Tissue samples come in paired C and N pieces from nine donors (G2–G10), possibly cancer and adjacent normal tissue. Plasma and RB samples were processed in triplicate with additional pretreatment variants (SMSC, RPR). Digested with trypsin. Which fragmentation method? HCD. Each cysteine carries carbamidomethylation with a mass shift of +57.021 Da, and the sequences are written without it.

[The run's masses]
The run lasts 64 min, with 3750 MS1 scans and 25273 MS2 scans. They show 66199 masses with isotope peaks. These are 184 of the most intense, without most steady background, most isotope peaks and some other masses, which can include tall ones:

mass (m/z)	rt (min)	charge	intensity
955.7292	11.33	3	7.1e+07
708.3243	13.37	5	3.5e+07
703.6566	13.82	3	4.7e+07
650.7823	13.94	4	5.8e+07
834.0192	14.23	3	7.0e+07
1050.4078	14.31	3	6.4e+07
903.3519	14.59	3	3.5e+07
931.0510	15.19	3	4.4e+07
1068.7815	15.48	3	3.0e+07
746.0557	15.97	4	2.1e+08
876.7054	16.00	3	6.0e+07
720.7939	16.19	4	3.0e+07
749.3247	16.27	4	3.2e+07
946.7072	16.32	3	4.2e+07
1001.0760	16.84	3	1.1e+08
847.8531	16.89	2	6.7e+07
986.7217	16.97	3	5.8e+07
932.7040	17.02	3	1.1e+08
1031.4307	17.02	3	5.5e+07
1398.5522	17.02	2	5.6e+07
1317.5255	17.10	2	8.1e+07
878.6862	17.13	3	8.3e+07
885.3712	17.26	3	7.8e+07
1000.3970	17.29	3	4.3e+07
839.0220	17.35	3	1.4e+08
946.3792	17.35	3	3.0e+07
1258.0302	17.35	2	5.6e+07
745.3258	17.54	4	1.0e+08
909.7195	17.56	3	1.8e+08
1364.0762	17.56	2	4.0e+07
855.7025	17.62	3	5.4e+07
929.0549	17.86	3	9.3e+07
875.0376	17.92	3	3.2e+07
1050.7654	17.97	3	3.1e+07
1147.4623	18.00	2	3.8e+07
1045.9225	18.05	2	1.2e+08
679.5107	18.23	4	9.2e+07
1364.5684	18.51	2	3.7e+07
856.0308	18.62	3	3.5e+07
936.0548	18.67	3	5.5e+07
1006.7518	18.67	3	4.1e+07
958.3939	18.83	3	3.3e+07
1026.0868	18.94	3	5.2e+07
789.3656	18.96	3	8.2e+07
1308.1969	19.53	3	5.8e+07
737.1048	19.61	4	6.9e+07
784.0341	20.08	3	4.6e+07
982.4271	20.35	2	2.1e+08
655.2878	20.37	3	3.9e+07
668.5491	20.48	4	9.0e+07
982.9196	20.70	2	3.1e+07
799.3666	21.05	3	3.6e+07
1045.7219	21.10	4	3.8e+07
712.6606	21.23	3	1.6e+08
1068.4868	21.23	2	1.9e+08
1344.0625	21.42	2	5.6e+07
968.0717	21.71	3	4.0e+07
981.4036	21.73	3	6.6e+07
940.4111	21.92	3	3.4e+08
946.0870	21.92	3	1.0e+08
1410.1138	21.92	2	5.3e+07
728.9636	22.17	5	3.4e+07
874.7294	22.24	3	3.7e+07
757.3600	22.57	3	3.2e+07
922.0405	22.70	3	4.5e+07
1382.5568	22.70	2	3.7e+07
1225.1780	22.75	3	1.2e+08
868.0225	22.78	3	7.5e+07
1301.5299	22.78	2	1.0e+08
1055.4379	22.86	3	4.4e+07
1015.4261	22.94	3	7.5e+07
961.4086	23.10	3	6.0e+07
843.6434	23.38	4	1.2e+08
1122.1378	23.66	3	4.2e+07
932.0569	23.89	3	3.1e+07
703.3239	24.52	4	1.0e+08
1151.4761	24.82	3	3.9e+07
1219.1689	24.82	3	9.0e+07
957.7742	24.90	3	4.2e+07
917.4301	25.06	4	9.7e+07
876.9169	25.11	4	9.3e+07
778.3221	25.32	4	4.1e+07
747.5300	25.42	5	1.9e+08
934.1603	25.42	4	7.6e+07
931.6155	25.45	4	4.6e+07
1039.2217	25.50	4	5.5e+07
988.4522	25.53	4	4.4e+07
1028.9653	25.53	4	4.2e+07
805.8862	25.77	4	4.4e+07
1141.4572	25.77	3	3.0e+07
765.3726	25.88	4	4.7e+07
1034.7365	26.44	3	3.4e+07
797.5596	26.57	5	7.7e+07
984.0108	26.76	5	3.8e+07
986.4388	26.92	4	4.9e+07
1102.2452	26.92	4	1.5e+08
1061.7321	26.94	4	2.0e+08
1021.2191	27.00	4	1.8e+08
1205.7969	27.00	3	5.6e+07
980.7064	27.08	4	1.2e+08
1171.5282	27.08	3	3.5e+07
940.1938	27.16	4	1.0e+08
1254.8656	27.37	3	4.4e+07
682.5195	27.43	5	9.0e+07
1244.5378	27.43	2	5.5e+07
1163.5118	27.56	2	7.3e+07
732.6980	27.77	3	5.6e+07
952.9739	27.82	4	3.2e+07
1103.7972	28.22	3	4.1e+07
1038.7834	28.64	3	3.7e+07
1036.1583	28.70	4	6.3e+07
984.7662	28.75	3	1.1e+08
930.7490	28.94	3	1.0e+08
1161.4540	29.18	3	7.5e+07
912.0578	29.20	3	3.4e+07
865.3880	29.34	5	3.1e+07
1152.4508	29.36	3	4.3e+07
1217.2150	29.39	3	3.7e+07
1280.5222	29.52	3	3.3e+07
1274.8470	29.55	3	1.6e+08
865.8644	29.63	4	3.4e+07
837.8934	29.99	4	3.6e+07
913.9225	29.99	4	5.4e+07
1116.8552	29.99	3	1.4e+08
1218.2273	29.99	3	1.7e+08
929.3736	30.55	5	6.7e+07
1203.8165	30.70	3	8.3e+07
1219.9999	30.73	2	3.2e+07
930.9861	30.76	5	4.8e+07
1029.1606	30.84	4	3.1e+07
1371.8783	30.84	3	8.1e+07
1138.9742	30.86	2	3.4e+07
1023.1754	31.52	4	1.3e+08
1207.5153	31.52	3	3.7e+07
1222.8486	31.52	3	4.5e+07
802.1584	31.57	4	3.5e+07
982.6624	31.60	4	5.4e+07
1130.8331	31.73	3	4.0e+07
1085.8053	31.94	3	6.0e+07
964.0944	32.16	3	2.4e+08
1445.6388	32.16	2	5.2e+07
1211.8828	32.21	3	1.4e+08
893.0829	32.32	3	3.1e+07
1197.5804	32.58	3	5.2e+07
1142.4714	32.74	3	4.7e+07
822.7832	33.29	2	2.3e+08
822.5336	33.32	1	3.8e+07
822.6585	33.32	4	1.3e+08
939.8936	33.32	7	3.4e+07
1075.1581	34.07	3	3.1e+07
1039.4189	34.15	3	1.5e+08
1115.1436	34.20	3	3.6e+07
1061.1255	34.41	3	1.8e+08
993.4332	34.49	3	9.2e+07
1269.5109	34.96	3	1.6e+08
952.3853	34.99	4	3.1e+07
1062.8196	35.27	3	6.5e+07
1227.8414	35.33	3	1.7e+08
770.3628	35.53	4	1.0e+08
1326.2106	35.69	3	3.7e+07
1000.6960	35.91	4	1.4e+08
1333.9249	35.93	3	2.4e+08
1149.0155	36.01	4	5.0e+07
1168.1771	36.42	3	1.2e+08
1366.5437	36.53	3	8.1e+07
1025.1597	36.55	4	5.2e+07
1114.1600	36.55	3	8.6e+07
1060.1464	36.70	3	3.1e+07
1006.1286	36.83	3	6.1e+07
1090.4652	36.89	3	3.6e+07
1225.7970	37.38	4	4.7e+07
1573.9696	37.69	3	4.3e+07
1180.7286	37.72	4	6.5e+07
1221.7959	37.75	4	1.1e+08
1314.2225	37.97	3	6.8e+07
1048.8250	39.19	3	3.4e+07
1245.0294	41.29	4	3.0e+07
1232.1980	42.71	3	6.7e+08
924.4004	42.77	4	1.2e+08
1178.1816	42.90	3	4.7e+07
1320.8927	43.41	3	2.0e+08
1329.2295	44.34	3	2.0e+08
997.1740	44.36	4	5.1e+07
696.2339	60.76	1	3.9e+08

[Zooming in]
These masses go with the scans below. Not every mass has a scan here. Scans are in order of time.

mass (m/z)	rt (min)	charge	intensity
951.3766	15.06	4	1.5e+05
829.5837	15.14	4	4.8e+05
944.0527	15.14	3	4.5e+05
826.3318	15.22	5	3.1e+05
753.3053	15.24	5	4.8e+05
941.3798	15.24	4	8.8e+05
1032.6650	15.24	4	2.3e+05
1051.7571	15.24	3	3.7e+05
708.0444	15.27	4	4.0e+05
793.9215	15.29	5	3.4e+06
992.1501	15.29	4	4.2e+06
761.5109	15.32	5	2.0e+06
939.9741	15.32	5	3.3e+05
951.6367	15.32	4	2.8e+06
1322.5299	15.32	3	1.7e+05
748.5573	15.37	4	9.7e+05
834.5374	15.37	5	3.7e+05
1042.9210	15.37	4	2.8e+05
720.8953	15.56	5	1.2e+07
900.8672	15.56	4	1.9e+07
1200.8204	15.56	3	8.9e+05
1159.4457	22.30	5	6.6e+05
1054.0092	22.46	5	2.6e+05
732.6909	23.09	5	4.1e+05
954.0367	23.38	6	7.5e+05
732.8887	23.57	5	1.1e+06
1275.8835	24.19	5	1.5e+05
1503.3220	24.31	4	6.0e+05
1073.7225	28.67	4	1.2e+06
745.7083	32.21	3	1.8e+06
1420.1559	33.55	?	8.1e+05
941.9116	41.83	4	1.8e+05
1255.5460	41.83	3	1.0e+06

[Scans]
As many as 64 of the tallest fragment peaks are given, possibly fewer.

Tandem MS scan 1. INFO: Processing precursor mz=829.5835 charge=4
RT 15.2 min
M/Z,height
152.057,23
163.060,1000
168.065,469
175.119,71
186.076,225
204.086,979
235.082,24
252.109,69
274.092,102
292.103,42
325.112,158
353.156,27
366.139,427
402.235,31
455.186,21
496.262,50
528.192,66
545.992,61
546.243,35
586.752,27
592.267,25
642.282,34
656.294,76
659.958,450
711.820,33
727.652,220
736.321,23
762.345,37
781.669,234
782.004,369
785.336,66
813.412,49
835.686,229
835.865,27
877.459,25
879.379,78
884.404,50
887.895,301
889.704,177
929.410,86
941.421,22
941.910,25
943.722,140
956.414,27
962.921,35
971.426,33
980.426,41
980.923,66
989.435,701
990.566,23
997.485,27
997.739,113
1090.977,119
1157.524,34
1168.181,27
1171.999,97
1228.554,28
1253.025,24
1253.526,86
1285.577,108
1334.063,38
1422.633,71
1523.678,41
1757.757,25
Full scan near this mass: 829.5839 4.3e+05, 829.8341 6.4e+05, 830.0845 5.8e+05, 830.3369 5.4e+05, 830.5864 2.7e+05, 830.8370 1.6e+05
Identified fragments: 175.119 -> y1 +R, 496.262 -> y4 +PSH, 656.294 -> y5 +C, 785.336 -> y6 +E, 884.404 -> y7 +V, 997.485 -> y8 +L, 1157.524 -> y9 +C, 1228.554 -> y10 +A, 1285.577 -> y11 +G, 1422.633 -> y12 +H, 711.820 -> y12^2, 1523.678 -> y13 +T, 762.345 -> y13^2, 252.109 -> b2 +NH, 353.156 -> b3 +T, 235.082 -> b2-NH3, 168.065 -> HexNAc-2H2O oxonium, 186.076 -> HexNAc-H2O oxonium, 204.086 -> HexNAc oxonium, 366.139 -> HexHexNAc oxonium, 528.192 -> Hex2HexNAc oxonium, 545.992 -> Y2^4, 592.267 -> Y0^3, 659.958 -> Y1^3, 727.652 -> Y2^3, 781.669 -> Y3^3, 835.686 -> Y4^3, 887.895 -> Y0^2, 889.704 -> Y5^3, 989.435 -> Y1^2, 1090.977 -> Y2^2, 1171.999 -> Y3^2, 1253.025 -> Y4^2, 1334.063 -> Y5^2, 546.243 -> Y2^4 isotope, 782.004 -> Y3^3 isotope
What it could be:
  NHTHGACLVECPSHR, glycosylated (about 1541 Da of glycan, composition uncertain) (0.90)

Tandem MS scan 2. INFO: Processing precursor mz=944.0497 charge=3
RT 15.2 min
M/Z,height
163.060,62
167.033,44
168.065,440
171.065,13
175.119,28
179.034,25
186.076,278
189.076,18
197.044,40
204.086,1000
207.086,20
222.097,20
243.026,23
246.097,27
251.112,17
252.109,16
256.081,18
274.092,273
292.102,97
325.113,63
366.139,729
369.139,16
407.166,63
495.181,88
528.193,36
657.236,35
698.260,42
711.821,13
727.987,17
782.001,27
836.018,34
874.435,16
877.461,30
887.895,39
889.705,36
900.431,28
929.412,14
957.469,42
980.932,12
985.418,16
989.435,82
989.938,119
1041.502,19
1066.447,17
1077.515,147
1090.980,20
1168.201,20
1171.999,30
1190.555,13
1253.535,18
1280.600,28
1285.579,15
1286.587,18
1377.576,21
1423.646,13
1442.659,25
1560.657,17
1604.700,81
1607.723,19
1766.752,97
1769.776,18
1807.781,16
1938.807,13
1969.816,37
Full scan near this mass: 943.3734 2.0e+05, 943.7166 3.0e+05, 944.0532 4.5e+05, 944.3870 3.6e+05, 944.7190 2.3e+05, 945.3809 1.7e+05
Identified fragments: 175.119 -> y1 +R, 1285.579 -> y11, 711.821 -> y12^2 +H, 252.109 -> b2 +NH, 168.065 -> HexNAc-2H2O oxonium, 186.076 -> HexNAc-H2O oxonium, 204.086 -> HexNAc oxonium, 366.139 -> HexHexNAc oxonium, 528.193 -> Hex2HexNAc oxonium, 887.895 -> Y0^2, 889.705 -> Y5^3, 989.435 -> Y1^2, 1090.980 -> Y2^2, 1171.999 -> Y3^2, 989.938 -> Y1^2 isotope, 1286.587 -> y11 isotope
What it could be:
  NHTHGACLVECPSHR plus an N-glycan near 1054 Da; its composition is open, taking the precursor as the M+1 isotope peak (0.90)

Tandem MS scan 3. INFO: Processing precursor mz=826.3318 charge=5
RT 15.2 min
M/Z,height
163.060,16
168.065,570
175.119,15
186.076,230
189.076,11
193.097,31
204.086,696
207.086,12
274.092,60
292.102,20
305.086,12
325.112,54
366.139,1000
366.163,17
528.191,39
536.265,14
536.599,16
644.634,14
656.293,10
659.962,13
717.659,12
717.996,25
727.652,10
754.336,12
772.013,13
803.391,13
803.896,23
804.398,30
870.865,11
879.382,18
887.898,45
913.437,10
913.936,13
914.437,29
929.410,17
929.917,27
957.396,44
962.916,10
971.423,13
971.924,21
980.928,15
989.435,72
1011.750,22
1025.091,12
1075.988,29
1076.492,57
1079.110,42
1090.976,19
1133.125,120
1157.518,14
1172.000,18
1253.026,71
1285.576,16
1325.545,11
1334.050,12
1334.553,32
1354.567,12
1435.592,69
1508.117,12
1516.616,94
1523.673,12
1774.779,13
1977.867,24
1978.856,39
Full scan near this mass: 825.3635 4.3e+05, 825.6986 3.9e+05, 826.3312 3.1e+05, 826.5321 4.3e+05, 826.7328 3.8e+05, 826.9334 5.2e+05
Identified fragments: 175.119 -> y1 +R, 656.293 -> y5, 1157.518 -> y9, 1285.576 -> y11 +GA, 1523.673 -> y13 +TH, 168.065 -> HexNAc-2H2O oxonium, 186.076 -> HexNAc-H2O oxonium, 204.086 -> HexNAc oxonium, 366.139 -> HexHexNAc oxonium, 528.191 -> Hex2HexNAc oxonium, 659.962 -> Y1^3, 727.652 -> Y2^3, 887.898 -> Y0^2, 989.435 -> Y1^2, 1090.976 -> Y2^2, 1172.000 -> Y3^2, 1253.026 -> Y4^2, 1334.050 -> Y5^2, 1774.779 -> Y0, 1977.867 -> Y1, 1334.553 -> Y5^2 isotope, 1978.856 -> Y1 isotope
What it could be:
  NHTHGACLVECPSHR carrying about 2353 Da of N-glycan of unsettled composition (0.90)

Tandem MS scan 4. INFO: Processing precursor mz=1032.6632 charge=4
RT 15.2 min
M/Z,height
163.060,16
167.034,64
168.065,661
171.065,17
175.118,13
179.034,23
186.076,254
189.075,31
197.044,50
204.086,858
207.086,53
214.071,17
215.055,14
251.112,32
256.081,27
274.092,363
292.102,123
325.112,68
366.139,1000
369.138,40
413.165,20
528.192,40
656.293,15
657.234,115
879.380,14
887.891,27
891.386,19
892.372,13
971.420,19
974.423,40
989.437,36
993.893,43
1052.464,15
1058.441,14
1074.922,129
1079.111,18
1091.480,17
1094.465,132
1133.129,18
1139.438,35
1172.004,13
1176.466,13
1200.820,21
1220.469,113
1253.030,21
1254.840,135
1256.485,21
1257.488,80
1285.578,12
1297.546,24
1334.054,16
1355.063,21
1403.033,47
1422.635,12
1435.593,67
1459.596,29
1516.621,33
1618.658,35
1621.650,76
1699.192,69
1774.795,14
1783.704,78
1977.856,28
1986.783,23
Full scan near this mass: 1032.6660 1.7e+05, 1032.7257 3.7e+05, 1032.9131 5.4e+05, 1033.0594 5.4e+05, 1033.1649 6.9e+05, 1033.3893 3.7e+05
Identified fragments: 175.118 -> y1 +R, 656.293 -> y5, 1285.578 -> y11, 1422.635 -> y12 +H, 891.386 -> b8, 168.065 -> HexNAc-2H2O oxonium, 186.076 -> HexNAc-H2O oxonium, 204.086 -> HexNAc oxonium, 366.139 -> HexHexNAc oxonium, 528.192 -> Hex2HexNAc oxonium, 887.891 -> Y0^2, 989.437 -> Y1^2, 1172.004 -> Y3^2, 1253.030 -> Y4^2, 1334.054 -> Y5^2, 1774.795 -> Y0, 1977.856 -> Y1
What it could be:
  NHTHGACLVECPSHR, glycosylated (about 2353 Da of glycan, composition uncertain) (0.90)

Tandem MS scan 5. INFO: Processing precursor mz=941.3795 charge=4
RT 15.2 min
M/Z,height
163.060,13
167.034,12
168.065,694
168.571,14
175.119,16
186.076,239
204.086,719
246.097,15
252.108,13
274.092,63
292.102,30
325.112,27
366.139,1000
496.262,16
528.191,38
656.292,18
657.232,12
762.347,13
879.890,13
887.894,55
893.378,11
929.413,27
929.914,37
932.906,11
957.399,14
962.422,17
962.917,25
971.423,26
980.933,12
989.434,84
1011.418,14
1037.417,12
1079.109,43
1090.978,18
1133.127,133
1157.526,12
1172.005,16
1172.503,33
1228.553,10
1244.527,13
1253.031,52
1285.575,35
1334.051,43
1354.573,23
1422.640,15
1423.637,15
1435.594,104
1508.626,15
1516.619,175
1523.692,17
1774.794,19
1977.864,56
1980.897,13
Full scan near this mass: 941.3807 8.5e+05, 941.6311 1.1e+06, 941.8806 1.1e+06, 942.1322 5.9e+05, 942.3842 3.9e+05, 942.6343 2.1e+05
Identified fragments: 175.119 -> y1 +R, 496.262 -> y4 +PSH, 656.292 -> y5 +C, 1157.526 -> y9, 1228.553 -> y10 +A, 1285.575 -> y11 +G, 1422.640 -> y12 +H, 1523.692 -> y13 +T, 762.347 -> y13^2, 252.108 -> b2 +NH, 168.571 -> b3-NH3^2, 168.065 -> HexNAc-2H2O oxonium, 186.076 -> HexNAc-H2O oxonium, 204.086 -> HexNAc oxonium, 366.139 -> HexHexNAc oxonium, 528.191 -> Hex2HexNAc oxonium, 887.894 -> Y0^2, 989.434 -> Y1^2, 1090.978 -> Y2^2, 1172.005 -> Y3^2, 1253.031 -> Y4^2, 1334.051 -> Y5^2, 1774.794 -> Y0, 1977.864 -> Y1, 1172.503 -> Y3^2 isotope, 1423.637 -> y12 isotope
What it could be:
  NHTHGACLVECPSHR carrying about 1988 Da of N-glycan of unsettled composition (0.90)

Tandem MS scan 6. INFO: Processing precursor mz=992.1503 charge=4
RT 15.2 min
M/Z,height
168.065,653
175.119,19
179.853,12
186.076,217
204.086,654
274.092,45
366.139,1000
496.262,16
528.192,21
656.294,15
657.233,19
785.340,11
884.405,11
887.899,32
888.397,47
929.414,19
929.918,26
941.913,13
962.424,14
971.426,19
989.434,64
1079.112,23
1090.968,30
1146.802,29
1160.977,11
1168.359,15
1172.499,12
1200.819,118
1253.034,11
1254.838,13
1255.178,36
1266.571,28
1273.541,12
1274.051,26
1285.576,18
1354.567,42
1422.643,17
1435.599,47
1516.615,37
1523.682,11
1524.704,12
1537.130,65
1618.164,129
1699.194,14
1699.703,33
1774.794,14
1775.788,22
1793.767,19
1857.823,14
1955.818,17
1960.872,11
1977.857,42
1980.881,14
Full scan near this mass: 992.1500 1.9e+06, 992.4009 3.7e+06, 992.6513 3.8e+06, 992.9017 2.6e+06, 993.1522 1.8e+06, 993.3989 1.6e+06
Identified fragments: 175.119 -> y1 +R, 496.262 -> y4 +PSH, 656.294 -> y5 +C, 785.340 -> y6 +E, 884.405 -> y7 +V, 1285.576 -> y11, 1422.643 -> y12 +H, 1523.682 -> y13 +T, 168.065 -> HexNAc-2H2O oxonium, 186.076 -> HexNAc-H2O oxonium, 204.086 -> HexNAc oxonium, 366.139 -> HexHexNAc oxonium, 528.192 -> Hex2HexNAc oxonium, 887.899 -> Y0^2, 989.434 -> Y1^2, 1090.968 -> Y2^2, 1253.034 -> Y4^2, 1774.794 -> Y0, 1977.857 -> Y1, 888.397 -> Y0^2 isotope, 1775.788 -> Y0 isotope
What it could be:
  N(HexNAc6Hex6)HTHGACLVECPSHR (0.90)

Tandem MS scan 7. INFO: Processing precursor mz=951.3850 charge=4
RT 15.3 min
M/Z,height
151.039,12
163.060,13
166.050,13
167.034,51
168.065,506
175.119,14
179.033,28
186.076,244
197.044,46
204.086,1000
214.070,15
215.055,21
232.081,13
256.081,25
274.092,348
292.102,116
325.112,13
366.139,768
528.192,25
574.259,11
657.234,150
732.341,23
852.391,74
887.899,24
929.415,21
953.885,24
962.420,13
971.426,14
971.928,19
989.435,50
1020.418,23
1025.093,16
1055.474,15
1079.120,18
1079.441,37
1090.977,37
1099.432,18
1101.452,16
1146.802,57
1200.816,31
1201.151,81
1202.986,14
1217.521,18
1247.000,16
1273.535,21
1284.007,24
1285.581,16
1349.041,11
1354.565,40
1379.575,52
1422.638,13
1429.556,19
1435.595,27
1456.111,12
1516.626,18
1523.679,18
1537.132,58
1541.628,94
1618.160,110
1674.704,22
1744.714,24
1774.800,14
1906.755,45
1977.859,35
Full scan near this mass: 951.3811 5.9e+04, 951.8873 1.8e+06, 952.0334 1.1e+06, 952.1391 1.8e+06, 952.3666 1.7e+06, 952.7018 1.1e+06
Identified fragments: 175.119 -> y1 +R, 1285.581 -> y11, 1422.638 -> y12 +H, 1523.679 -> y13 +T, 168.065 -> HexNAc-2H2O oxonium, 186.076 -> HexNAc-H2O oxonium, 204.086 -> HexNAc oxonium, 274.092 -> NeuAc-H2O oxonium, 292.102 -> NeuAc oxonium, 366.139 -> HexHexNAc oxonium, 528.192 -> Hex2HexNAc oxonium, 657.234 -> HexHexNAcNeuAc oxonium, 887.899 -> Y0^2, 989.435 -> Y1^2, 1090.977 -> Y2^2, 1774.800 -> Y0, 1977.859 -> Y1
What it could be:
  NHTHGACLVECPSHR carrying about 2028 Da of N-glycan of unsettled composition (0.90)

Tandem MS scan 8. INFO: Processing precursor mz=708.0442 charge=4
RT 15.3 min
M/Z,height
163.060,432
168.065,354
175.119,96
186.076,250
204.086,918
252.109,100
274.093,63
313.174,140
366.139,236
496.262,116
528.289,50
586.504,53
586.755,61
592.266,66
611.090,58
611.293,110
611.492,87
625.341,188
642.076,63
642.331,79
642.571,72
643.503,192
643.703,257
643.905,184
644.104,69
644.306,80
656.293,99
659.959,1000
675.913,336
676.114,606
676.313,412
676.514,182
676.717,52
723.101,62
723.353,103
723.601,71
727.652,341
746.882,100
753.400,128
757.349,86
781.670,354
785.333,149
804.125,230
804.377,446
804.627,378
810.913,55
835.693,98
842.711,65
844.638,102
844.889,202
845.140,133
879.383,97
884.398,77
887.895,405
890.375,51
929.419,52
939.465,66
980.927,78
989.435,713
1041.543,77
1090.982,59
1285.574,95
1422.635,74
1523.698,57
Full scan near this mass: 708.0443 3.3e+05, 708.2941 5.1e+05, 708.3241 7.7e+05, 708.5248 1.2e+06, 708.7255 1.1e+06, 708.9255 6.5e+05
Identified fragments: 175.119 -> y1 +R, 496.262 -> y4 +PSH, 656.293 -> y5 +C, 785.333 -> y6 +E, 884.398 -> y7 +V, 1285.574 -> y11, 1422.635 -> y12 +H, 252.109 -> b2 +NH, 168.065 -> HexNAc-2H2O oxonium, 186.076 -> HexNAc-H2O oxonium, 204.086 -> HexNAc oxonium, 366.139 -> HexHexNAc oxonium, 586.504 -> Y3^4, 592.266 -> Y0^3, 659.959 -> Y1^3, 727.652 -> Y2^3, 781.670 -> Y3^3, 835.693 -> Y4^3, 887.895 -> Y0^2, 989.435 -> Y1^2, 1090.982 -> Y2^2, 586.755 -> Y3^4 isotope
What it could be:
  NHTHGACLVECPSHR carrying about 1054 Da of N-glycan of unsettled composition (0.90)

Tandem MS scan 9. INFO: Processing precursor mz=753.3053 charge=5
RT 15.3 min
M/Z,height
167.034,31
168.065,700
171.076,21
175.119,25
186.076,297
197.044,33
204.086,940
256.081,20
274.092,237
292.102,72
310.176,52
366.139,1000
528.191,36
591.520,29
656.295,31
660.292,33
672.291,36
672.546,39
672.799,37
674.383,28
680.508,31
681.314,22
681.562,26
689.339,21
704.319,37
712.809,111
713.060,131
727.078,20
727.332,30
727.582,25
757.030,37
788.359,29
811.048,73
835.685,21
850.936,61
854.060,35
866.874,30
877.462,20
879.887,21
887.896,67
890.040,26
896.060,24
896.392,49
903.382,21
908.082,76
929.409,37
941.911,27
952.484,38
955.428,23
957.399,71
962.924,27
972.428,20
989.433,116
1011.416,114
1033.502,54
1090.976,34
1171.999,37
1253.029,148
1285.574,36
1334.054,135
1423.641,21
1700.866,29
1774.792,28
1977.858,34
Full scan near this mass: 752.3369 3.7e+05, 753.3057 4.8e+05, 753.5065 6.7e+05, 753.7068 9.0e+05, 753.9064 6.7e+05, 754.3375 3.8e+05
Identified fragments: 175.119 -> y1 +R, 656.295 -> y5, 1285.574 -> y11, 972.428 -> b9-H2O, 168.065 -> HexNAc-2H2O oxonium, 186.076 -> HexNAc-H2O oxonium, 204.086 -> HexNAc oxonium, 366.139 -> HexHexNAc oxonium, 528.191 -> Hex2HexNAc oxonium, 835.685 -> Y4^3, 887.896 -> Y0^2, 989.433 -> Y1^2, 1090.976 -> Y2^2, 1171.999 -> Y3^2, 1253.029 -> Y4^2, 1334.054 -> Y5^2, 1774.792 -> Y0, 1977.858 -> Y1
What it could be:
  NHTHGACLVECPSHR plus an N-glycan near 1988 Da; its composition is open (0.90)

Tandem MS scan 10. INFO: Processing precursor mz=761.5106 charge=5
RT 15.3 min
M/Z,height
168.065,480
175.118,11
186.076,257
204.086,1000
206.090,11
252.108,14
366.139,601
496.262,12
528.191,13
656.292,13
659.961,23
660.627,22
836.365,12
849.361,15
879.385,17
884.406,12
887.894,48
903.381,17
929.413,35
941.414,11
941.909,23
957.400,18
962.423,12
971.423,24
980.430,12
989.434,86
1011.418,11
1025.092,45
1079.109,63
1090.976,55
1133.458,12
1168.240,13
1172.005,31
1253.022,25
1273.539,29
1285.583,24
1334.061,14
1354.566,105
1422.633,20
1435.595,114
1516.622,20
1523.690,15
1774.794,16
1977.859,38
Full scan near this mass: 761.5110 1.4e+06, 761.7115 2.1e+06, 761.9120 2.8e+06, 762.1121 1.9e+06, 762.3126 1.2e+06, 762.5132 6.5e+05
Identified fragments: 175.118 -> y1 +R, 496.262 -> y4 +PSH, 656.292 -> y5 +C, 884.406 -> y7 +VE, 1285.583 -> y11, 1422.633 -> y12 +H, 1523.690 -> y13 +T, 252.108 -> b2 +NH, 168.065 -> HexNAc-2H2O oxonium, 186.076 -> HexNAc-H2O oxonium, 204.086 -> HexNAc oxonium, 366.139 -> HexHexNAc oxonium, 528.191 -> Hex2HexNAc oxonium, 659.961 -> Y1^3, 887.894 -> Y0^2, 989.434 -> Y1^2, 1090.976 -> Y2^2, 1172.005 -> Y3^2, 1253.022 -> Y4^2, 1334.061 -> Y5^2, 1774.794 -> Y0, 1977.859 -> Y1
What it could be:
  N(HexNAc6Hex5)HTHGACLVECPSHR (0.90)

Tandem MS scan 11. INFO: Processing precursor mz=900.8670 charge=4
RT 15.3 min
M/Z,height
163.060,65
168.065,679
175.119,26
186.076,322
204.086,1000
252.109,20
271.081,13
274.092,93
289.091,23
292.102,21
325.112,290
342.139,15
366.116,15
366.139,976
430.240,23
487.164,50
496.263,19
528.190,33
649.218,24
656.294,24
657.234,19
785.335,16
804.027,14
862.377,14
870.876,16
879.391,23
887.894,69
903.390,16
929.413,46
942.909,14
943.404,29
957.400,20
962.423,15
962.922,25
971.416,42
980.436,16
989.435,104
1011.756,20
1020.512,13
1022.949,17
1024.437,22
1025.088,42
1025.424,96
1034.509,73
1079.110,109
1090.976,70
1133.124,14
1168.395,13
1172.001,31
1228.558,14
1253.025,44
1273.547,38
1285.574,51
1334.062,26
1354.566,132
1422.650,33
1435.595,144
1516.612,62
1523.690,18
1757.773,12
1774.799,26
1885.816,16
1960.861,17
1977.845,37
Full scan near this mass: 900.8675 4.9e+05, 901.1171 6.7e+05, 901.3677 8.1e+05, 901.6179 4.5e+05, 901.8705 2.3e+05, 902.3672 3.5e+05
Identified fragments: 175.119 -> y1 +R, 496.263 -> y4 +PSH, 656.294 -> y5 +C, 785.335 -> y6 +E, 1228.558 -> y10, 1285.574 -> y11 +G, 1523.690 -> y13 +TH, 252.109 -> b2 +NH, 168.065 -> HexNAc-2H2O oxonium, 186.076 -> HexNAc-H2O oxonium, 204.086 -> HexNAc oxonium, 366.139 -> HexHexNAc oxonium, 528.190 -> Hex2HexNAc oxonium, 887.894 -> Y0^2, 989.435 -> Y1^2, 1090.976 -> Y2^2, 1172.001 -> Y3^2, 1253.025 -> Y4^2, 1334.062 -> Y5^2, 1774.799 -> Y0
What it could be:
  NHTHGACLVECPSHR with an N-glycan of about 1826 Da, composition not settled (0.90)

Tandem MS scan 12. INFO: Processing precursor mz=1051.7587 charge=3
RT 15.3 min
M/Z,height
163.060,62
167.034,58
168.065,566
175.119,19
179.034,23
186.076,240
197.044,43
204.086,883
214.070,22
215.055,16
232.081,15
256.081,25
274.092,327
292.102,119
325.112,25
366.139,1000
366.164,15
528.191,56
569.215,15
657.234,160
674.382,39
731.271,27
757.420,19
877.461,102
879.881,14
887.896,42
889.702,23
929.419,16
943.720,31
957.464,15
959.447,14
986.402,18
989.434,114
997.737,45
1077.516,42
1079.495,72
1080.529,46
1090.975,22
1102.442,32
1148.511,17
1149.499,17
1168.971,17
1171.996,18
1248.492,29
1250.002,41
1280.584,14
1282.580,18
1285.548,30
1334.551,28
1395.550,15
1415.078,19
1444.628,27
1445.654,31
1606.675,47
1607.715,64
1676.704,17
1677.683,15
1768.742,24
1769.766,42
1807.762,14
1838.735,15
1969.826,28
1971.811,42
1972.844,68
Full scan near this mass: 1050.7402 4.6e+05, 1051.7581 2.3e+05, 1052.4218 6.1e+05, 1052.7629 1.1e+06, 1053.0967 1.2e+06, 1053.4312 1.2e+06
Identified fragments: no assignments
What it could be: unidentified

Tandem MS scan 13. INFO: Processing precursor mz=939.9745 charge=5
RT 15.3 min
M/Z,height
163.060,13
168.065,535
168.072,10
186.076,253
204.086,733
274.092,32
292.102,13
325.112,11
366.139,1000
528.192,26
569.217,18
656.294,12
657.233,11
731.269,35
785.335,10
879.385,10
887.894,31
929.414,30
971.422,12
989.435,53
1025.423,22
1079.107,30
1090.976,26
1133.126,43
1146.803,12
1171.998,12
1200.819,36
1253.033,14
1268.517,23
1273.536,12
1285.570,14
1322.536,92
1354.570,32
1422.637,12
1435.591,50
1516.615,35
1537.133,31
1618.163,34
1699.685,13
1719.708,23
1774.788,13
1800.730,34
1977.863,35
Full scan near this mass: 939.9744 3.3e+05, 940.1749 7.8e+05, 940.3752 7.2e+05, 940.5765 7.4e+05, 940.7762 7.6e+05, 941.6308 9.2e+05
Identified fragments: 656.294 -> y5, 785.335 -> y6 +E, 1285.570 -> y11, 1422.637 -> y12 +H, 168.065 -> HexNAc-2H2O oxonium, 186.076 -> HexNAc-H2O oxonium, 204.086 -> HexNAc oxonium, 274.092 -> NeuAc-H2O oxonium, 292.102 -> NeuAc oxonium, 366.139 -> HexHexNAc oxonium, 528.192 -> Hex2HexNAc oxonium, 657.233 -> HexHexNAcNeuAc oxonium, 887.894 -> Y0^2, 989.435 -> Y1^2, 1090.976 -> Y2^2, 1171.998 -> Y3^2, 1253.033 -> Y4^2, 1774.788 -> Y0, 1977.863 -> Y1
What it could be:
  NHTHGACLVECPSHR with an N-glycan of about 2920 Da, composition not settled, taking the precursor as the M+1 isotope peak (0.90)

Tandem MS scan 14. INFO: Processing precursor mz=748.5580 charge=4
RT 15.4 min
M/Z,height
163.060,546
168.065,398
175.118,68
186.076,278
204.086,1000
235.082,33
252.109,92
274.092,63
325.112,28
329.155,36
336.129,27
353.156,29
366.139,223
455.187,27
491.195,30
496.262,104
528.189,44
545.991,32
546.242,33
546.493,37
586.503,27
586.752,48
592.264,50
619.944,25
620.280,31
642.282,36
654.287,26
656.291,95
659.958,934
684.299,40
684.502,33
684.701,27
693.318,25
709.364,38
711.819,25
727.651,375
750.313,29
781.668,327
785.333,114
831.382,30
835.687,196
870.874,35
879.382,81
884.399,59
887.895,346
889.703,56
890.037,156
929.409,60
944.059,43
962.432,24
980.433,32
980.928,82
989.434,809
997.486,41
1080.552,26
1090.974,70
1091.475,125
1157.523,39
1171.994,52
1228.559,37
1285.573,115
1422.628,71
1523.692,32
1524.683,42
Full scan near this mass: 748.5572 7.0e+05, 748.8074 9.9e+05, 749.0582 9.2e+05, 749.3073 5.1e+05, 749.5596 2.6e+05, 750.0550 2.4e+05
Identified fragments: 175.118 -> y1 +R, 496.262 -> y4 +PSH, 656.291 -> y5 +C, 785.333 -> y6 +E, 884.399 -> y7 +V, 997.486 -> y8 +L, 1157.523 -> y9 +C, 1228.559 -> y10 +A, 1285.573 -> y11 +G, 1422.628 -> y12 +H, 711.819 -> y12^2, 1523.692 -> y13 +T, 252.109 -> b2 +NH, 353.156 -> b3 +T, 235.082 -> b2-NH3, 336.129 -> b3-NH3, 168.065 -> HexNAc-2H2O oxonium, 186.076 -> HexNAc-H2O oxonium, 204.086 -> HexNAc oxonium, 366.139 -> HexHexNAc oxonium, 528.189 -> Hex2HexNAc oxonium, 545.991 -> Y2^4, 586.503 -> Y3^4, 592.264 -> Y0^3, 659.958 -> Y1^3, 727.651 -> Y2^3, 781.668 -> Y3^3, 835.687 -> Y4^3, 887.895 -> Y0^2, 889.703 -> Y5^3, 989.434 -> Y1^2, 1090.974 -> Y2^2, 1171.994 -> Y3^2, 546.242 -> Y2^4 isotope, 546.493 -> Y2^4 2nd isotope, 586.752 -> Y3^4 isotope, 890.037 -> Y5^3 isotope, 1091.475 -> Y2^2 isotope, 1524.683 -> y13 isotope
What it could be:
  NHTHGACLVECPSHR, glycosylated (about 1216 Da of glycan, composition uncertain) (0.90)

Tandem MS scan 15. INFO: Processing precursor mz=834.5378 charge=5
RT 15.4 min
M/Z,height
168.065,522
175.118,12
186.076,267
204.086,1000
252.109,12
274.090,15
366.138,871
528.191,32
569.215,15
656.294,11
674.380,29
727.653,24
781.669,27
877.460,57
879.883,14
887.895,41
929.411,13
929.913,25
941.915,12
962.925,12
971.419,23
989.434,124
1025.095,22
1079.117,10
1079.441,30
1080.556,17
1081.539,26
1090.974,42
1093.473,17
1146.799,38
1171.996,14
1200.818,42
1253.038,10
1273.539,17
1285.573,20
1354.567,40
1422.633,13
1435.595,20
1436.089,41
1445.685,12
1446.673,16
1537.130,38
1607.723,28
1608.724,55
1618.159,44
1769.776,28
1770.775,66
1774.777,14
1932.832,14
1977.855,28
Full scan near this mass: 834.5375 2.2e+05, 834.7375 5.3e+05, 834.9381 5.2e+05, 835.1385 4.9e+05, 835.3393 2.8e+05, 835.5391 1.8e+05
Identified fragments: 175.118 -> y1 +R, 656.294 -> y5, 1285.573 -> y11, 1422.633 -> y12 +H, 252.109 -> b2 +NH, 168.065 -> HexNAc-2H2O oxonium, 186.076 -> HexNAc-H2O oxonium, 204.086 -> HexNAc oxonium, 366.138 -> HexHexNAc oxonium, 528.191 -> Hex2HexNAc oxonium, 727.653 -> Y2^3, 781.669 -> Y3^3, 887.895 -> Y0^2, 989.434 -> Y1^2, 1090.974 -> Y2^2, 1171.996 -> Y3^2, 1774.777 -> Y0, 1977.855 -> Y1
What it could be:
  N(HexNAc7Hex6)HTHGACLVECPSHR (0.90)

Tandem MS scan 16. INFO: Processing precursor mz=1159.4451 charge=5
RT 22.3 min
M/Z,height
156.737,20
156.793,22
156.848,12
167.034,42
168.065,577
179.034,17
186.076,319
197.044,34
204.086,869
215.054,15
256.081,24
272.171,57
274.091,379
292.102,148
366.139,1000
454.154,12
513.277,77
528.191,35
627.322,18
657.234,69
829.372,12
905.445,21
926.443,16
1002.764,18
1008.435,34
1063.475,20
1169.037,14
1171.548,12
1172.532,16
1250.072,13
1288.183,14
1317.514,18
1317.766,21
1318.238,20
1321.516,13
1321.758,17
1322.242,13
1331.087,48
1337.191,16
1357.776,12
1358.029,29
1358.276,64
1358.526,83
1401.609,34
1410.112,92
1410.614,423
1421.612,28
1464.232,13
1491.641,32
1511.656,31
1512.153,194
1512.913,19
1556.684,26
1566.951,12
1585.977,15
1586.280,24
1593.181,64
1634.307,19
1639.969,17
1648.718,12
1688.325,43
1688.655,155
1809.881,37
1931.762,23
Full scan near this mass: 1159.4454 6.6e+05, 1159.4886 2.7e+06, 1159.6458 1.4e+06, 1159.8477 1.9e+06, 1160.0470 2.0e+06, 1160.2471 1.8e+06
Identified fragments: no assignments
What it could be: no confident match

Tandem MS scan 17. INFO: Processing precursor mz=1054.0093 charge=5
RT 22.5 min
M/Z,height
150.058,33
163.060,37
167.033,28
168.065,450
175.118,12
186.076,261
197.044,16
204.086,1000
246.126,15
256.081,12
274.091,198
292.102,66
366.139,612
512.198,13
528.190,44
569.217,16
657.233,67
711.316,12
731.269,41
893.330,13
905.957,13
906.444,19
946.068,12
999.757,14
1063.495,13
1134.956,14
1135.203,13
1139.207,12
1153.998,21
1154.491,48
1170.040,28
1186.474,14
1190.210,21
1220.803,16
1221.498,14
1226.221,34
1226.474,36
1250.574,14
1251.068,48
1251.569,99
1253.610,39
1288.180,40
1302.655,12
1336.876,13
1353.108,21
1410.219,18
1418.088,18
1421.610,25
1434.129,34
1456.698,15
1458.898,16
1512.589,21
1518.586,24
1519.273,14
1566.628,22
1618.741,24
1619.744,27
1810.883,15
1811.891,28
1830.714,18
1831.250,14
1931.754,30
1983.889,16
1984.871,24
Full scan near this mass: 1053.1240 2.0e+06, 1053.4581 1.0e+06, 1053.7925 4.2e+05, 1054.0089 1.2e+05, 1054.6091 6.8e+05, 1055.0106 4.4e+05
Identified fragments: no assignments
What it could be: unidentified

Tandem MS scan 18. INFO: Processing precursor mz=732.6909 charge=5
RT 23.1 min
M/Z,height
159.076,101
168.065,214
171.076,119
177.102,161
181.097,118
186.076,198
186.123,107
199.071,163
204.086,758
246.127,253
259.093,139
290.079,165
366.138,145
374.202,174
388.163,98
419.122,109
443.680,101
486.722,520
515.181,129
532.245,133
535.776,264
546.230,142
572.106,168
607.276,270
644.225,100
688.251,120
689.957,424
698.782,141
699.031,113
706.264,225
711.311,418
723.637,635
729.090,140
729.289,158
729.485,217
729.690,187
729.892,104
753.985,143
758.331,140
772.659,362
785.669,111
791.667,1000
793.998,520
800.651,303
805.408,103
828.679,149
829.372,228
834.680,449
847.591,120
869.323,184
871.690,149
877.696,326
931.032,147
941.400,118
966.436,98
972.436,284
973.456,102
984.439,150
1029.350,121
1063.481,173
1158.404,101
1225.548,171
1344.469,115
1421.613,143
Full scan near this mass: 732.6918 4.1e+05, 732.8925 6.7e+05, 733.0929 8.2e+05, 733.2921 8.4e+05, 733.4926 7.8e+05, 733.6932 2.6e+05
Identified fragments: 758.331 -> y6, 829.372 -> y7 +A, 966.436 -> y8 +H, 1063.481 -> y9 +P, 532.245 -> y9^2, 1421.613 -> y12 +PTC, 711.311 -> y12^2, 941.400 -> y16^2, 689.957 -> y18^3 +GE, 723.637 -> y19^3 +T, 772.659 -> y20^3 +F, 791.667 -> y21^3 +G, 834.680 -> y22^3 +E, 877.696 -> y23^3 +E, 931.032 -> y24^3 +C, 388.163 -> b3 +CIN, 546.230 -> b5 +GT, 706.264 -> b6 +C, 869.323 -> b7 +Y, 1029.350 -> b8 +C, 1158.404 -> b9 +E, 1344.469 -> b11 +EG, 688.251 -> b6-H2O, 246.127 -> a2, 729.090 -> precursor-H2O^5, 729.289 -> precursor-NH3^5, 159.076 -> int(GT), 186.123 -> int(GK), 259.093 -> int(EE), 290.079 -> int(CE), 419.122 -> int(CEE), 729.485 -> precursor-NH3^5 isotope, 729.690 -> precursor-NH3^5 2nd isotope, 729.892 -> precursor-NH3^5 3rd isotope
What it could be:
  CINGTCYCEEGFTGEDCGKPTCPHACHTQGR (0.99)

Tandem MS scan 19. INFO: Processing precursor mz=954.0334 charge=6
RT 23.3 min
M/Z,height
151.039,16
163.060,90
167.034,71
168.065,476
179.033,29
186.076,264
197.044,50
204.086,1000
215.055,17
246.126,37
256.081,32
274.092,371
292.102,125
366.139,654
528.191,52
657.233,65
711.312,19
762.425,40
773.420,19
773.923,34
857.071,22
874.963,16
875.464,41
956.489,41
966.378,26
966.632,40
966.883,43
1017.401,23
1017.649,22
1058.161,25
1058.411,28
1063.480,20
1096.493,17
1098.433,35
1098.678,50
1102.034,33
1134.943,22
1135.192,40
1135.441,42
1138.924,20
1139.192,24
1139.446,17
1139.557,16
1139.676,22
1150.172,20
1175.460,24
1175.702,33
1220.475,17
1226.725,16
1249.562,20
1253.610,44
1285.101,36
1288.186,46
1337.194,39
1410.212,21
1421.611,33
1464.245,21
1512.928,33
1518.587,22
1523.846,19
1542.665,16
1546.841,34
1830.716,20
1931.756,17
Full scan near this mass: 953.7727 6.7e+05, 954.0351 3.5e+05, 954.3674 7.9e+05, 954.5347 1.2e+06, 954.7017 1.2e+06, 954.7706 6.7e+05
Identified fragments: no assignments
What it could be: no peptide assigned

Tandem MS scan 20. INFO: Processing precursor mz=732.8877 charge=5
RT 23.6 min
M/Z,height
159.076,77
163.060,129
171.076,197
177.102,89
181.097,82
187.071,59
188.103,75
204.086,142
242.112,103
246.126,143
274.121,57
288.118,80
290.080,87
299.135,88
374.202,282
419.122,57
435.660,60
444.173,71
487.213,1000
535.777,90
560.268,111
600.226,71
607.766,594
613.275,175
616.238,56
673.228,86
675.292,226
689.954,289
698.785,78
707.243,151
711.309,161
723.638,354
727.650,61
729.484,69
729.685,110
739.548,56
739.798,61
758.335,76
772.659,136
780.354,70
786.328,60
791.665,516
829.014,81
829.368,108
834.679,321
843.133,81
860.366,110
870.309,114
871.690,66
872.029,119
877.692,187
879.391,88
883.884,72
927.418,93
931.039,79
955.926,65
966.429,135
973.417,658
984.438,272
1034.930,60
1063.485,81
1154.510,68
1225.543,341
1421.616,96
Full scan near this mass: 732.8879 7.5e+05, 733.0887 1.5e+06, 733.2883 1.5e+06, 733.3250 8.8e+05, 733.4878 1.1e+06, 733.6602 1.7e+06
Against scan 18, the neutral mass is about 0.98 Da heavier. Recurring here: that scan's y12^2, y18^3, y19^3, y20^3, y21^3, y22^3, y23^3 and y24^3. Shifted by that mass: that scan's b6 to 707.243, b7 to 870.309.
Identified fragments: 758.335 -> y6, 829.368 -> y7 +A, 966.429 -> y8 +H, 1063.485 -> y9 +P, 1421.616 -> y12 +PTC, 711.309 -> y12^2, 883.884 -> y15^2 +CGK, 689.954 -> y18^3 +GED, 723.638 -> y19^3 +T, 772.659 -> y20^3 +F, 791.665 -> y21^3 +G, 834.679 -> y22^3 +E, 877.692 -> y23^3 +E, 931.039 -> y24^3 +C, 274.121 -> b2 +CI, 707.243 -> b6, 870.309 -> b7 +Y, 246.126 -> a2, 729.484 -> precursor-NH3^5, 288.118 -> int(TGE), 419.122 -> int(CEE), 729.685 -> precursor-NH3^5 isotope
What it could be:
  CIN(deam)GTCYCEEGFTGEDCGKPTCPHACHTQGR (0.95)

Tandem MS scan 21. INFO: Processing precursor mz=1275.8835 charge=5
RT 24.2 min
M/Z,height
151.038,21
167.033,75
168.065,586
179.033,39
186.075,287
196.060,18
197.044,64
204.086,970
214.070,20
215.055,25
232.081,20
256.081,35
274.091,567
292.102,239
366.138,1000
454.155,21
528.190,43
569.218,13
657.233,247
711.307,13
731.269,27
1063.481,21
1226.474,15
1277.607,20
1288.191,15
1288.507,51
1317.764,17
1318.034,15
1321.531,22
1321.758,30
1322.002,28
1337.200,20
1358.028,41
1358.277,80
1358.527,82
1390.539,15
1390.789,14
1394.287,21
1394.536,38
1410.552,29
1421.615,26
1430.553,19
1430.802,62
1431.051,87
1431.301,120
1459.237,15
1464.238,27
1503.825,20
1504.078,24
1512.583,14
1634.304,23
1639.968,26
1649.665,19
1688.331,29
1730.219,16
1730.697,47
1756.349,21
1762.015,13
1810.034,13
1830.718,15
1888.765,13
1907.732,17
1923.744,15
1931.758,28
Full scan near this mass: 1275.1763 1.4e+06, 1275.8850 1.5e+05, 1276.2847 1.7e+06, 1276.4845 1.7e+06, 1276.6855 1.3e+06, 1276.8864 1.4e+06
Identified fragments: no assignments
What it could be: not identified

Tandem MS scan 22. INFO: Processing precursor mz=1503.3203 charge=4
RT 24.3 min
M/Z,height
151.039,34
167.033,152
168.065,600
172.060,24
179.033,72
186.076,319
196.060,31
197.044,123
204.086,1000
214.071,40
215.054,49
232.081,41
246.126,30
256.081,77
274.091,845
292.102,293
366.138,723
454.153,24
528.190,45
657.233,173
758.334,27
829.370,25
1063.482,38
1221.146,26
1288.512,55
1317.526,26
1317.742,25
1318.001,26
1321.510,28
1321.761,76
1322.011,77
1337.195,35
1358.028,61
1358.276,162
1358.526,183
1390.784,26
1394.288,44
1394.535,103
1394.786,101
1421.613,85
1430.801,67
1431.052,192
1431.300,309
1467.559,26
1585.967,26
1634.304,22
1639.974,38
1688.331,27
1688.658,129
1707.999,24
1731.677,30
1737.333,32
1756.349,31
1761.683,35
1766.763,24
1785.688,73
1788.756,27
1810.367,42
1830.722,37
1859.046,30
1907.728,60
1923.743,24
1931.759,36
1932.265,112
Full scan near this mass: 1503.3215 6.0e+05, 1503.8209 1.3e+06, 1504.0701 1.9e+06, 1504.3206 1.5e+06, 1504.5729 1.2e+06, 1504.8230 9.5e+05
Identified fragments: no assignments
What it could be: no confident match

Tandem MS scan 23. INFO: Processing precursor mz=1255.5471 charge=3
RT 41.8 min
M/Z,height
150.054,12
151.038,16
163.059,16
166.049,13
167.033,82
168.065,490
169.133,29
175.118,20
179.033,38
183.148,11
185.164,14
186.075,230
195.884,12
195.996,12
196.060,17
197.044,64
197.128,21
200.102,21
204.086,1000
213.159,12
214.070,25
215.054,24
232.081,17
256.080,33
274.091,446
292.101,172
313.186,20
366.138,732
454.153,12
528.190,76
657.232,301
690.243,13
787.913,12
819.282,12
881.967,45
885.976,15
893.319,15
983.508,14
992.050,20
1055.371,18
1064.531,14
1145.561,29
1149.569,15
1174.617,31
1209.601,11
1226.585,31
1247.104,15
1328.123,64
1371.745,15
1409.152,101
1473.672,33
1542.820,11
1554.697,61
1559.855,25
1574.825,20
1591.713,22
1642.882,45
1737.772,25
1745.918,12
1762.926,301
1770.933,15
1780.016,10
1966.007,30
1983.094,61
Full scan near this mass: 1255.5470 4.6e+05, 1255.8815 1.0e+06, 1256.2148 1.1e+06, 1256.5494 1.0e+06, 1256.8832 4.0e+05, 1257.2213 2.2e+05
Identified fragments: 175.118 -> y1 +R, 200.102 -> b2 +AQ, 313.186 -> b3 +L, 168.065 -> HexNAc-2H2O oxonium, 186.075 -> HexNAc-H2O oxonium, 204.086 -> HexNAc oxonium, 274.091 -> NeuAc-H2O oxonium, 292.101 -> NeuAc oxonium, 366.138 -> HexHexNAc oxonium, 528.190 -> Hex2HexNAc oxonium, 657.232 -> HexHexNAcNeuAc oxonium, 881.967 -> Y1^2, 983.508 -> Y2^2, 1064.531 -> Y3^2, 1145.561 -> Y4^2, 1226.585 -> Y5^2, 1559.855 -> Y0, 1762.926 -> Y1, 1966.007 -> Y2
What it could be:
  AQLLQGLGFN(HexNAc4Hex5NeuAc2)LTER (0.90)

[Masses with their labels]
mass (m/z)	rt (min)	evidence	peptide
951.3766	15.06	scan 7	NHTHGACLVECPSHR carrying about 2028 Da of N-glycan of unsettled composition
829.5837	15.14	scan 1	NHTHGACLVECPSHR with an N-glycan of about 1541 Da, composition not settled
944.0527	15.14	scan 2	NHTHGACLVECPSHR carrying about 1054 Da of N-glycan of unsettled composition, taking the precursor as the M+1 isotope peak
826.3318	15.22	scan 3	NHTHGACLVECPSHR plus an N-glycan near 2353 Da; its composition is open
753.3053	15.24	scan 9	NHTHGACLVECPSHR, glycosylated (about 1988 Da of glycan, composition uncertain)
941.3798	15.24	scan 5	NHTHGACLVECPSHR with an N-glycan of about 1988 Da, composition not settled
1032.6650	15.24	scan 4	NHTHGACLVECPSHR carrying about 2353 Da of N-glycan of unsettled composition
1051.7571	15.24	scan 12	unknown
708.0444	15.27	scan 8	NHTHGACLVECPSHR carrying about 1054 Da of N-glycan of unsettled composition
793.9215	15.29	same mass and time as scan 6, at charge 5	N(HexNAc6Hex6)HTHGACLVECPSHR
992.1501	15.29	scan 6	N(HexNAc6Hex6)HTHGACLVECPSHR
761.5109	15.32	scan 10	N(HexNAc6Hex5)HTHGACLVECPSHR
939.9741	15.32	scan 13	NHTHGACLVECPSHR carrying about 2920 Da of N-glycan of unsettled composition, taking the precursor as the M+1 isotope peak
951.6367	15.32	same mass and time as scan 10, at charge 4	N(HexNAc6Hex5)HTHGACLVECPSHR
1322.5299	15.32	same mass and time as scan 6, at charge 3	N(HexNAc6Hex6)HTHGACLVECPSHR
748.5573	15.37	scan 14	NHTHGACLVECPSHR carrying about 1216 Da of N-glycan of unsettled composition
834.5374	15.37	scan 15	N(HexNAc7Hex6)HTHGACLVECPSHR
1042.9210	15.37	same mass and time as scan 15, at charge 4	N(HexNAc7Hex6)HTHGACLVECPSHR
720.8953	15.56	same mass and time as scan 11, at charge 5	NHTHGACLVECPSHR carrying about 1826 Da of N-glycan of unsettled composition
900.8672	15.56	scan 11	NHTHGACLVECPSHR, glycosylated (about 1826 Da of glycan, composition uncertain)
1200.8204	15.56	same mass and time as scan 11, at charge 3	NHTHGACLVECPSHR with an N-glycan of about 1826 Da, composition not settled
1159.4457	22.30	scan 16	unknown
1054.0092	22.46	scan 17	unknown
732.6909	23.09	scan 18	CINGTCYCEEGFTGEDCGKPTCPHACHTQGR
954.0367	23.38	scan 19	unknown
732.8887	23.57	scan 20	CIN(deam)GTCYCEEGFTGEDCGKPTCPHACHTQGR
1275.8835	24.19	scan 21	unknown
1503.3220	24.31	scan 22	unknown
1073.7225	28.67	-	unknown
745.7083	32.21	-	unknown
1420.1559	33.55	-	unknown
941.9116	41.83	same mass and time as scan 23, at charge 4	AQLLQGLGFN(HexNAc4Hex5NeuAc2)LTER
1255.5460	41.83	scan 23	AQLLQGLGFN(HexNAc4Hex5NeuAc2)LTER